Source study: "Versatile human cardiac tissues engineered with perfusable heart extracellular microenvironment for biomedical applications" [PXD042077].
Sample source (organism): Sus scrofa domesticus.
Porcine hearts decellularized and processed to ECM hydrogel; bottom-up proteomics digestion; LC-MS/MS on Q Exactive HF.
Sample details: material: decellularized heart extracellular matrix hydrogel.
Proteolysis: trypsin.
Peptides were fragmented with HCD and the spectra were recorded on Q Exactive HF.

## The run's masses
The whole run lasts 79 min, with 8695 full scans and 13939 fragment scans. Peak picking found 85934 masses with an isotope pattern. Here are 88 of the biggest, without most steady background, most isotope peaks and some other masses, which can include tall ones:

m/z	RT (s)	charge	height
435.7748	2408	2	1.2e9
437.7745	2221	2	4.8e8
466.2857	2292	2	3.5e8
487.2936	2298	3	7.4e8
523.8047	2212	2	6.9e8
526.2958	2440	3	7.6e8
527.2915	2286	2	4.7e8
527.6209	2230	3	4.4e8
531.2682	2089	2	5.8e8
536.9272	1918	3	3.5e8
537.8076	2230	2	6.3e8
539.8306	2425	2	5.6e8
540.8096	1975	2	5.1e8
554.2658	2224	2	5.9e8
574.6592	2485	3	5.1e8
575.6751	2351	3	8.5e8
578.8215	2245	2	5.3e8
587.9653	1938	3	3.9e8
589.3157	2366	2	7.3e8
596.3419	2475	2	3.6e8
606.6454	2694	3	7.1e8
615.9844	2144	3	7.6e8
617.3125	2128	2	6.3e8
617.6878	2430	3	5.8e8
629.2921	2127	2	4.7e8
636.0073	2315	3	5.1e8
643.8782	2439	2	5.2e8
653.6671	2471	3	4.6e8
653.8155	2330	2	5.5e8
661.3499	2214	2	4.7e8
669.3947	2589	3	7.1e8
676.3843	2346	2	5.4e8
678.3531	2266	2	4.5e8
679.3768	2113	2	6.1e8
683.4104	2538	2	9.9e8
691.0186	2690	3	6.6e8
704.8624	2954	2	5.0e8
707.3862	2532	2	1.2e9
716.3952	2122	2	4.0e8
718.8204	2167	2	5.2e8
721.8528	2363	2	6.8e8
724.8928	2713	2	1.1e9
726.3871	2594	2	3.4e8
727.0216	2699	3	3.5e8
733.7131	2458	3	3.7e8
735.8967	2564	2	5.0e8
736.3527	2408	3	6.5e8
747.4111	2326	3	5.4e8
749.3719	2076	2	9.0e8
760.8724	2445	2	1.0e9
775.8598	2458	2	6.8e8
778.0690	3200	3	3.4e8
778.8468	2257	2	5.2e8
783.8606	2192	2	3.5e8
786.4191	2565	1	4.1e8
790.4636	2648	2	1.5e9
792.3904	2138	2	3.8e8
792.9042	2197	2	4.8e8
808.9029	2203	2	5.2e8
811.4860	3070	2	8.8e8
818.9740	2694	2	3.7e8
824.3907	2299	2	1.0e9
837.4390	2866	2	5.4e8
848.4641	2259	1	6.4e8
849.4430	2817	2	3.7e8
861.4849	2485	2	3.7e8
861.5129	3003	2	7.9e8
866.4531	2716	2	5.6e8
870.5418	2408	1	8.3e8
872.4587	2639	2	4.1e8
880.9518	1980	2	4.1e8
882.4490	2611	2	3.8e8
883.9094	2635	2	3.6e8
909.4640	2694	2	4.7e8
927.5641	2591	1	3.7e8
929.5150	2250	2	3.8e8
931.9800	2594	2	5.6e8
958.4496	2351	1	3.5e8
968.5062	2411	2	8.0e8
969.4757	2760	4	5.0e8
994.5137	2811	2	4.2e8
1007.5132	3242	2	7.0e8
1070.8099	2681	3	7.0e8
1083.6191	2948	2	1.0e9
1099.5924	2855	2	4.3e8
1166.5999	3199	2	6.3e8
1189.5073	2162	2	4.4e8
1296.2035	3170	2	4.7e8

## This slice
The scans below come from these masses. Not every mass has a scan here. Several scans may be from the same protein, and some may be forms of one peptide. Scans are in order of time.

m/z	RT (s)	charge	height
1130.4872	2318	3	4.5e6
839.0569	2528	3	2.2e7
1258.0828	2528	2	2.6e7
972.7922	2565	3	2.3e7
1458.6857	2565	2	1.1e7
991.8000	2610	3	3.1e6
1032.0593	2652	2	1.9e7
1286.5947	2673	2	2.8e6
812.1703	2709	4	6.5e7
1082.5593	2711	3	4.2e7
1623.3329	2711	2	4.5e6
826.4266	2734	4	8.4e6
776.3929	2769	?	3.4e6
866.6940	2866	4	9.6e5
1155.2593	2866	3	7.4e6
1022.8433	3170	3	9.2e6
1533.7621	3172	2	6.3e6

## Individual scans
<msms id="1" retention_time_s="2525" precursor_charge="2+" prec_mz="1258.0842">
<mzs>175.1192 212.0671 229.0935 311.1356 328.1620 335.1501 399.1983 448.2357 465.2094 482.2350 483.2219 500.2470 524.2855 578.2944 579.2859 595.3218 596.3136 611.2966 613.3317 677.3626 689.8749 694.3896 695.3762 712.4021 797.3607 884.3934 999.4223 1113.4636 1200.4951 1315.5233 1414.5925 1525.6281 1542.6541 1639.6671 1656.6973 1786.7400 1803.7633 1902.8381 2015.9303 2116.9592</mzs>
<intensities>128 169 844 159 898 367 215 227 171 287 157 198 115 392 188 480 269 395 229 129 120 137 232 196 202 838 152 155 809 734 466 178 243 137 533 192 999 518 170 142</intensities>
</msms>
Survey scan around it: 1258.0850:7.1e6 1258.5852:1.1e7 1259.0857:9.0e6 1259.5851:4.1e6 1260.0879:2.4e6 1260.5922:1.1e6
Ion assignments:
y1: 175.1192
y2: 335.1501
y3: 448.2357
y4: 611.2966
y6: 797.3607
y7: 884.3934
y8: 999.4223
y9: 1113.4636
y10: 1200.4951
y11: 1315.5233
y12: 1414.5925
y13: 1542.6541
y14: 1656.6973
y15: 1803.7633
y16: 1902.8381
y17: 2015.9303
y18: 2116.9592
b2: 229.0935
b3: 328.1620
b4: 399.1983
b5: 500.2470
b6: 613.3317
b7: 712.4021
y13-NH3: 1525.6281
y14-NH3: 1639.6671
y15-NH3: 1786.7400
b2-NH3: 212.0671
b3-NH3: 311.1356
b5-H2O: 482.2350
b5-NH3: 483.2219
b6-H2O: 595.3218
b7-H2O: 694.3896
b7-NH3: 695.3762
Likeliest peptide: NNVATLVFNQVDSNDSGEYIC(+57.02)R
Confidence in the match: 0.99

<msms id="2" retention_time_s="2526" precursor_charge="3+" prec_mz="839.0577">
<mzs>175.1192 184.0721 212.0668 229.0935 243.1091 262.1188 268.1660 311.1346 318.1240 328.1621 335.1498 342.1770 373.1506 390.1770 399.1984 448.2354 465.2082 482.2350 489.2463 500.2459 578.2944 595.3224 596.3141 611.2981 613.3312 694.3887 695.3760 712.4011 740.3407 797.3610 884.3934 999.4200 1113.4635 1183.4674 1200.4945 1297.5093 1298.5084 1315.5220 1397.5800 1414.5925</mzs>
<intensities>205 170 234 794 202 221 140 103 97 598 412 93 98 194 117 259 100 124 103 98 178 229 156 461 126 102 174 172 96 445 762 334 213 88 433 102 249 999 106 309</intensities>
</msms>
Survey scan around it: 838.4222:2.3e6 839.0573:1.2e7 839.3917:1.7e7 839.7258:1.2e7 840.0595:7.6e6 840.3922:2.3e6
The same neutral mass as scan 1, at another charge and at about the same time. The peaks in common include that scan's y4, y6, y7, y8, y9, y10, y11 and y12.
Ion assignments:
y1: 175.1192
y2: 335.1498
y3: 448.2354
y4: 611.2981
y5: 740.3407
y6: 797.3610
y7: 884.3934
y8: 999.4200
y9: 1113.4635
y10: 1200.4945
y11: 1315.5220
y12: 1414.5925
b2: 229.0935
b3: 328.1621
b4: 399.1984
b5: 500.2459
b6: 613.3312
b7: 712.4011
y2-NH3: 318.1240
y6-H2O++: 390.1770
y10-NH3: 1183.4674
y11-H2O: 1297.5093
y11-NH3: 1298.5084
b2-NH3: 212.0668
b3-NH3: 311.1346
b5-H2O: 482.2350
b6-H2O: 595.3224
b7-H2O: 694.3887
b7-NH3: 695.3760
internal-NQ: 243.1091
internal-FN: 262.1188
internal-NQV: 342.1770
internal-VFNQ: 489.2463
Likeliest peptide: NNVATLVFNQVDSNDSGEYIC(+57.02)R
Confidence in the match: 0.99

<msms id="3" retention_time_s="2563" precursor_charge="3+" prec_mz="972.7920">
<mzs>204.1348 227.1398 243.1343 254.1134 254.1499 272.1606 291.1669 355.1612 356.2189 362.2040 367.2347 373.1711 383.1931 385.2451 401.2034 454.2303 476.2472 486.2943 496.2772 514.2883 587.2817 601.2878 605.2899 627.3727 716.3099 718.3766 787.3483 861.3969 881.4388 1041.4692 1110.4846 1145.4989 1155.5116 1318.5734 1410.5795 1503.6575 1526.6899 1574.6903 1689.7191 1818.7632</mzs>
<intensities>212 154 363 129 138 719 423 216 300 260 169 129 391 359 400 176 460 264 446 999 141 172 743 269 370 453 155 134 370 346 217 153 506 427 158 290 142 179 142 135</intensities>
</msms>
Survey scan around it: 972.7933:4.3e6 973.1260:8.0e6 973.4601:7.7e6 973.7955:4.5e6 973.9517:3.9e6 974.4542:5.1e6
Ion assignments:
y2: 204.1348
y3: 291.1669
y4: 362.2040
y5: 476.2472
y6: 605.2899
y7: 718.3766
y8: 881.4388
y9: 1041.4692
y10: 1155.5116
y11: 1318.5734
y13: 1503.6575
y14: 1574.6903
y15: 1689.7191
y16: 1818.7632
y21++: 1145.4989
b3: 272.1606
b4: 385.2451
b5: 514.2883
b6: 627.3727
y6-H2O: 587.2817
b3-H2O: 254.1499
b4-H2O: 367.2347
b5-H2O: 496.2772
a5: 486.2943
internal-LE: 243.1343
internal-ILE: 356.2189
internal-PSST: 373.1711
internal-PSSTVE: 601.2878
Likeliest peptide: SAILEIPSSTVEDAGQYNC(+57.02)YIENASGK
Confidence in the match: 0.99

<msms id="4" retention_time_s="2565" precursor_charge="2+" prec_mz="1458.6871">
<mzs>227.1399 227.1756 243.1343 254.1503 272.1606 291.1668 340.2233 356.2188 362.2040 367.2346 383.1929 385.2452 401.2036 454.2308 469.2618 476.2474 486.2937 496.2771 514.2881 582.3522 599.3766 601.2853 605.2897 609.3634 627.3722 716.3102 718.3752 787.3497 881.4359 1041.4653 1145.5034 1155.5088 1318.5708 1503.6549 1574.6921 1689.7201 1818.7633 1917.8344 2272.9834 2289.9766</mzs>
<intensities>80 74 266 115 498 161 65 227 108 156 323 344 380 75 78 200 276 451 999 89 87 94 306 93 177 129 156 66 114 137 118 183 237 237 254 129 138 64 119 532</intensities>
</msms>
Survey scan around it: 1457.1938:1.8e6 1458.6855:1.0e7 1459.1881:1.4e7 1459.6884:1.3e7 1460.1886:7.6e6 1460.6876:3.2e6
The same neutral mass as scan 3, in a different charge state and at about the same time. Shared peaks include scan 3's y9, y10, y11, y13, y14, y15, y16 and y21++.
Ion assignments:
y3: 291.1668
y4: 362.2040
y5: 476.2474
y6: 605.2897
y7: 718.3752
y8: 881.4359
y9: 1041.4653
y10: 1155.5088
y11: 1318.5708
y13: 1503.6549
y14: 1574.6921
y15: 1689.7201
y16: 1818.7633
y17: 1917.8344
y21++: 1145.5034
b3: 272.1606
b4: 385.2452
b5: 514.2881
b6: 627.3722
y21-NH3: 2272.9834
b3-H2O: 254.1503
b4-H2O: 367.2346
b5-H2O: 496.2771
b6-H2O: 609.3634
a5: 486.2937
a6: 599.3766
internal-IL: 227.1756
internal-LE: 243.1343
internal-ILE: 356.2188
internal-PSSTVE: 601.2853
Likeliest peptide: SAILEIPSSTVEDAGQYNC(+57.02)YIENASGK
Confidence in the match: 0.99

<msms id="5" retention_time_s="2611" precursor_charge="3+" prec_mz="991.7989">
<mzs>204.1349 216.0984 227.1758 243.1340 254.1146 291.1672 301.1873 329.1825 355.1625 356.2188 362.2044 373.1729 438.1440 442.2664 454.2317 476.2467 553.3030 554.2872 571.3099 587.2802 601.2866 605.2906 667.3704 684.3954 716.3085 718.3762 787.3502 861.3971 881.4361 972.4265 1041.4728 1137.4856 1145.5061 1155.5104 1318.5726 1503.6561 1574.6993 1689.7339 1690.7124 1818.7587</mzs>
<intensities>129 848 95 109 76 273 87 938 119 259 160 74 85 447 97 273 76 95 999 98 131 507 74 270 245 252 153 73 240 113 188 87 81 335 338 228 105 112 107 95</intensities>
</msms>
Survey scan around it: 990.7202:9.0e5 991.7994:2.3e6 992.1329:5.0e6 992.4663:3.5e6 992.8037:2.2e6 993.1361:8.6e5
Against scan 4, the neutral mass is about 57.02 Da heavier. Recurring here: that scan's y9, y10, y11, y13, y14, y15, y16 and y21++. Shifted by that mass: that scan's b3 to 329.1825, b4 to 442.2664, b5 to 571.3099, b6 to 684.3954.
Ion assignments:
y2: 204.1349
y3: 291.1672
y4: 362.2044
y5: 476.2467
y6: 605.2906
y7: 718.3762
y8: 881.4361
y9: 1041.4728
y10: 1155.5104
y11: 1318.5726
y13: 1503.6561
y14: 1574.6993
y15: 1689.7339
y16: 1818.7587
y21++: 1145.5061
b2: 216.0984
b3: 329.1825
b4: 442.2664
b5: 571.3099
b6: 684.3954
y6-H2O: 587.2802
b5-H2O: 553.3030
a3: 301.1873
internal-IL: 227.1758
internal-LE: 243.1340
internal-ILE: 356.2188
internal-PSST: 373.1729
internal-YNC(+57.02): 438.1440
internal-PSSTVE: 601.2866
Likeliest peptide: (+57.02)-SAILEIPSSTVEDAGQYNC(+57.02)YIENASGK
Confidence in the match: 0.70
Runners-up: other, probability 0.30

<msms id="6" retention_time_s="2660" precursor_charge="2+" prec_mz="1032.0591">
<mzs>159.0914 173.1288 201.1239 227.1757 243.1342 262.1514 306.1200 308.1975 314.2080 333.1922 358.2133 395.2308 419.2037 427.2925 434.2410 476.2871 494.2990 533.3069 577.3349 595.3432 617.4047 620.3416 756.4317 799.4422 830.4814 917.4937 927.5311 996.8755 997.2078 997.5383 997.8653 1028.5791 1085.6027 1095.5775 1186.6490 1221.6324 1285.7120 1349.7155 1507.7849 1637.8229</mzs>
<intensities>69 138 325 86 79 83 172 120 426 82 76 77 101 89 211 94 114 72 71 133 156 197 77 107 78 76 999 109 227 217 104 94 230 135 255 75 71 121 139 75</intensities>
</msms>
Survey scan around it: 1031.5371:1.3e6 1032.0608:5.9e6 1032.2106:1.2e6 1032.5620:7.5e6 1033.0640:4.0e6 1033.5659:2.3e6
Ion assignments:
y2: 333.1922
y3: 434.2410
y4: 533.3069
y5: 620.3416
y7: 830.4814
y8: 927.5311
y9: 1028.5791
y10: 1085.6027
y11: 1186.6490
y12: 1349.7155
y14: 1507.7849
b2: 201.1239
b3: 314.2080
b4: 427.2925
b6-H2O: 595.3432
a2: 173.1288
internal-LI: 227.1757
internal-LE: 243.1342
internal-PPI: 308.1975
internal-PPIS: 395.2308
internal-PPISV: 494.2990
W immonium: 159.0914
Likeliest peptide: SLILEGTYTGTPPISVTWK
Confidence in the match: 0.99

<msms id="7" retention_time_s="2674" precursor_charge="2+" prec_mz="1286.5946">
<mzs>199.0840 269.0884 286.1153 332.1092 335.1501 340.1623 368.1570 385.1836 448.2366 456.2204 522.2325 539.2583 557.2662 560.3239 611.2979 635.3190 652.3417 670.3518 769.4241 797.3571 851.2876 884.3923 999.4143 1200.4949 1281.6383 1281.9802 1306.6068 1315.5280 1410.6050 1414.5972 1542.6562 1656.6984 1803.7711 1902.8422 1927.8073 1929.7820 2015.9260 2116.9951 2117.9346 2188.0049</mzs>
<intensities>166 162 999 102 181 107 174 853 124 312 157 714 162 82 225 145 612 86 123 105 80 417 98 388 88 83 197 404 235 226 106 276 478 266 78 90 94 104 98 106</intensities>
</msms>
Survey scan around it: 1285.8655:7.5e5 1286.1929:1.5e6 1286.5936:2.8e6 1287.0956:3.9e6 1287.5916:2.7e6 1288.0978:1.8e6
Against scan 1, the neutral mass is about 57.02 Da heavier. Recurring here: that scan's y11, y12, y13, y14, y15, y16, y17 and y18. Shifted by that mass: that scan's b2 to 286.1153, b3 to 385.1836, b4 to 456.2204, b5 to 557.2662, b6 to 670.3518.
Ion assignments:
y2: 335.1501
y3: 448.2366
y4: 611.2979
y6: 797.3571
y7: 884.3923
y8: 999.4143
y10: 1200.4949
y11: 1315.5280
y12: 1414.5972
y13: 1542.6562
y14: 1656.6984
y15: 1803.7711
y16: 1902.8422
y17: 2015.9260
y18: 2116.9951
y19: 2188.0049
b2: 286.1153
b3: 385.1836
b4: 456.2204
b5: 557.2662
b6: 670.3518
b7: 769.4241
b2-NH3: 269.0884
b3-NH3: 368.1570
b5-H2O: 539.2583
b6-H2O: 652.3417
Likeliest peptide: (+57.02)-NNVATLVFNQVDSNDSGEYIC(+57.02)R
Confidence in the match: 0.70
Runners-up: other, probability 0.30

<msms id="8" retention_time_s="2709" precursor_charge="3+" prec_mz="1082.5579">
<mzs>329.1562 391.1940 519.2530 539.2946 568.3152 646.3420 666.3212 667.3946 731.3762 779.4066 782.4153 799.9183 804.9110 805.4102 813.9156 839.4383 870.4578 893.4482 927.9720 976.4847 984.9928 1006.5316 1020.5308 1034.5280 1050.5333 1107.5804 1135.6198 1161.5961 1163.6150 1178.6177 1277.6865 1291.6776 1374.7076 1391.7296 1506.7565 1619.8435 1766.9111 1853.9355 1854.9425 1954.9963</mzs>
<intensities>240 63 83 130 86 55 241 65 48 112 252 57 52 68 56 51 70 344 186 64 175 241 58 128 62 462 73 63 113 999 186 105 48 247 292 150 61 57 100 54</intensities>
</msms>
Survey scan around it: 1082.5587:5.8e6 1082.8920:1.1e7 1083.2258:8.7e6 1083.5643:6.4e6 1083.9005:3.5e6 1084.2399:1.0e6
Ion assignments:
y3: 391.1940
y4: 519.2530
y5: 666.3212
y6: 779.4066
y7: 893.4482
y8: 1006.5316
y9: 1107.5804
y10: 1178.6177
y11: 1277.6865
y12: 1391.7296
y13: 1506.7565
y14: 1619.8435
y15: 1766.9111
y16: 1853.9355
y17: 1954.9963
b3: 329.1562
b5: 539.2946
b6: 667.3946
b7: 782.4153
b8: 839.4383
b10: 1050.5333
b11: 1163.6150
b12: 1291.6776
b12++: 646.3420
b15++: 813.9156
b16++: 870.4578
b17: 1854.9425
b17++: 927.9720
b18++: 984.9928
b19++: 1034.5280
y10-NH3: 1161.5961
b13-H2O: 1374.7076
b14-H2O++: 731.3762
b15-H2O++: 804.9110
b15-NH3++: 805.4102
b18-NH3++: 976.4847
a11: 1135.6198
Likeliest peptide: DGRPLKDGPNIQTSFLDNVATLNIFQTDR
Confidence in the match: 0.99

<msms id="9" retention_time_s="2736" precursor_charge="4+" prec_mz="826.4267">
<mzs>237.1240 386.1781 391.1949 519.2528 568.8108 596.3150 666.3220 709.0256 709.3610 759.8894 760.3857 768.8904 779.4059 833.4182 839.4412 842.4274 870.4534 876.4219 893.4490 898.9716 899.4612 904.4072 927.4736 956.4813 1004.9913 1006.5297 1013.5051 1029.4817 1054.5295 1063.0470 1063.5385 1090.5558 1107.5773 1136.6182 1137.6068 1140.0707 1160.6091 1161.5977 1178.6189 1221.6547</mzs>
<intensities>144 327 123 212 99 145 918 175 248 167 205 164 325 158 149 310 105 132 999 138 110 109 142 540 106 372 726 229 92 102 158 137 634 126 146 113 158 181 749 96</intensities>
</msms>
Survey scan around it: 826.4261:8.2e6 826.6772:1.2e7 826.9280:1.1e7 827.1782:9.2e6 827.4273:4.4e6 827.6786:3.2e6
Against scan 8, this peptide measures about 57.03 Da heavier. Recurring here: scan 8's y3, y4, y5, y6, y7, y8, y9 and y10. Shifted by that mass, divided by the ion's charge: that scan's b3 to 386.1781, b5 to 596.3150, b7 to 839.4412, b15++ to 842.4274, b16++ to 898.9716.
Ion assignments:
y3: 391.1949
y4: 519.2528
y5: 666.3220
y6: 779.4059
y7: 893.4490
y8: 1006.5297
y9: 1107.5773
y10: 1178.6189
y16++: 927.4736
b3: 386.1781
b5: 596.3150
b7: 839.4412
b14++: 768.8904
b15++: 842.4274
b16++: 898.9716
b17++: 956.4813
b18++: 1013.5051
b19++: 1063.0470
b19+++: 709.0256
y7-NH3: 876.4219
y9-NH3: 1090.5558
y10-H2O: 1160.6091
y10-NH3: 1161.5977
b14-H2O++: 759.8894
b14-NH3++: 760.3857
b15-H2O++: 833.4182
b18-NH3++: 1004.9913
b19-NH3++: 1054.5295
b21-H2O++: 1140.0707
b19+++ isotope: 709.3610
Likeliest peptide: (+57.02)-DGRPLKDGPNIQTSFLDNVATLNIFQTDR
Confidence in the match: 0.60
Runners-up: other, probability 0.40

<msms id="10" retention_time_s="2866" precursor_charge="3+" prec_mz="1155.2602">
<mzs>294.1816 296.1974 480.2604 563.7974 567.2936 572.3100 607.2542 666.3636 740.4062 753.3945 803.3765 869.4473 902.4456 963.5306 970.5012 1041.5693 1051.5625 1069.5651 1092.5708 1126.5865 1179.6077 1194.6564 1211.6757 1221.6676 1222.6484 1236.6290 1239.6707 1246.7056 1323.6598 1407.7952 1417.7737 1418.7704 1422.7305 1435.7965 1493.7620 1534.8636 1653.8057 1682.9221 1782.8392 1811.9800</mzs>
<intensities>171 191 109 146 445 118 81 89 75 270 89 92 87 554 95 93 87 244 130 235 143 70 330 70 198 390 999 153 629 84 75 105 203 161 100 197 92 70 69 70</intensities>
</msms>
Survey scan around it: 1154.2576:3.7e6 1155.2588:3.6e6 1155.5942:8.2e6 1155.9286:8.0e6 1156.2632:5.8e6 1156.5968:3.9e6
Ion assignments:
y2: 294.1816
y3: 480.2604
y4: 567.2936
y5: 666.3636
y6: 753.3945
y8: 963.5306
y9: 1092.5708
y10: 1179.6077
y11: 1236.6290
y12: 1323.6598
y13: 1422.7305
y14: 1493.7620
y15: 1653.8057
y16: 1782.8392
b6: 740.4062
b7: 869.4473
b8: 970.5012
b9: 1069.5651
b10: 1126.5865
b10++: 563.7974
b11: 1239.6707
b13: 1435.7965
b14: 1534.8636
b9-H2O: 1051.5625
b11-H2O: 1221.6676
b11-NH3: 1222.6484
b13-H2O: 1417.7737
b13-NH3: 1418.7704
a9: 1041.5693
a11: 1211.6757
a13: 1407.7952
internal-PVV: 296.1974
internal-PVVFE: 572.3100
Likeliest peptide: QLRDVQETVGLPVVFEC(+57.02)AVSGSEPISVSWFK
Confidence in the match: 0.99

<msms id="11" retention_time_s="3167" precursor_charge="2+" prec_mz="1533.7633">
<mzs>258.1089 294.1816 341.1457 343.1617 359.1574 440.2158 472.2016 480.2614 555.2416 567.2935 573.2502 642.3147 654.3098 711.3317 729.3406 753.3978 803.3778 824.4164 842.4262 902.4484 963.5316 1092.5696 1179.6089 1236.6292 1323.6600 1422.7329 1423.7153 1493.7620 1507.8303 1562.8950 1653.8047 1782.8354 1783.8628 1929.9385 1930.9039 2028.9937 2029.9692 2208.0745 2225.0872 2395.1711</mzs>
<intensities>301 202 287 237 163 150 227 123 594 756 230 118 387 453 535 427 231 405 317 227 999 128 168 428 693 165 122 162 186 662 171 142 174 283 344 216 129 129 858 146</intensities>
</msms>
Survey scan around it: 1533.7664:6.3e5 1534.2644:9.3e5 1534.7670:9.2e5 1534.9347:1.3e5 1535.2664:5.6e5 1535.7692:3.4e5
Relative to scan 10, the neutral mass is about 397.25 Da lighter. Recurring here: scan 10's y9, y10, y11, y12, y13, y14, y15 and y16. Moved by the same mass: that scan's b6 to 343.1617 (b3 here), b7 to 472.2016 (b4 here), b8 to 573.2502 (b5 here), b10 to 729.3406 (b7 here), b11 to 842.4262 (b8 here).
Ion assignments:
y2: 294.1816
y3: 480.2614
y4: 567.2935
y6: 753.3978
y8: 963.5316
y9: 1092.5696
y10: 1179.6089
y11: 1236.6292
y12: 1323.6600
y13: 1422.7329
y14: 1493.7620
y15: 1653.8047
y16: 1782.8354
y17: 1929.9385
y18: 2028.9937
y20: 2225.0872
y22: 2395.1711
b3: 343.1617
b4: 472.2016
b5: 573.2502
b7: 729.3406
b8: 842.4262
y20-NH3: 2208.0745
b5-H2O: 555.2416
b6-H2O: 654.3098
b7-H2O: 711.3317
b8-H2O: 824.4164
internal-QE: 258.1089
internal-QET-H2O: 341.1457
internal-QET: 359.1574
Likeliest peptide: DVQETVGLPVVFEC(+57.02)AVSGSEPISVSWFK
Confidence in the match: 0.99

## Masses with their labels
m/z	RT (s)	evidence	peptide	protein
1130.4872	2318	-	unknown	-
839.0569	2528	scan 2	NNVATLVFNQVDSNDSGEYIC(+57.02)R	Titin (A0A480SN35)
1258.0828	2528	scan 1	NNVATLVFNQVDSNDSGEYIC(+57.02)R	Titin (A0A480SN35)
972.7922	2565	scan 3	SAILEIPSSTVEDAGQYNC(+57.02)YIENASGK	Titin (A0A480SN35)
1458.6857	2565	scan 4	SAILEIPSSTVEDAGQYNC(+57.02)YIENASGK	Titin (A0A480SN35)
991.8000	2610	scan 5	(+57.02)-SAILEIPSSTVEDAGQYNC(+57.02)YIENASGK (uncertain)	Titin (A0A480SN35), if the peptide is right
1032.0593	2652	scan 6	SLILEGTYTGTPPISVTWK	Titin (A0A480SN35)
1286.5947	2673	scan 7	(+57.02)-NNVATLVFNQVDSNDSGEYIC(+57.02)R (uncertain)	Titin (A0A480SN35), if the peptide is right
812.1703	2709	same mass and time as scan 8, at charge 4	DGRPLKDGPNIQTSFLDNVATLNIFQTDR	Titin (A0A480SN35)
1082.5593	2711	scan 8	DGRPLKDGPNIQTSFLDNVATLNIFQTDR	Titin (A0A480SN35)
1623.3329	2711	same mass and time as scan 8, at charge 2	DGRPLKDGPNIQTSFLDNVATLNIFQTDR	Titin (A0A480SN35)
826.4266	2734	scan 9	(+57.02)-DGRPLKDGPNIQTSFLDNVATLNIFQTDR (uncertain)	Titin (A0A480SN35), if the peptide is right
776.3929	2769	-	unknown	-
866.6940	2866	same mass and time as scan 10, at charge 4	QLRDVQETVGLPVVFEC(+57.02)AVSGSEPISVSWFK	Titin (A0A480SN35)
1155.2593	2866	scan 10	QLRDVQETVGLPVVFEC(+57.02)AVSGSEPISVSWFK	Titin (A0A480SN35)
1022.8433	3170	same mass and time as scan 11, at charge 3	DVQETVGLPVVFEC(+57.02)AVSGSEPISVSWFK	Titin (A0A480SN35)
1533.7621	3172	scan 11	DVQETVGLPVVFEC(+57.02)AVSGSEPISVSWFK	Titin (A0A480SN35)

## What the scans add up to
- Scans 1, 2, 3, 4, 6, 8, 10 and 11: 6 peptides of Titin (A0A480SN35). These scans cover residues 3351-3369, 3389-3415, 3480-3501 and 3529-3588 of its 28113 residues. Scans 5, 7 and 9 may belong here too.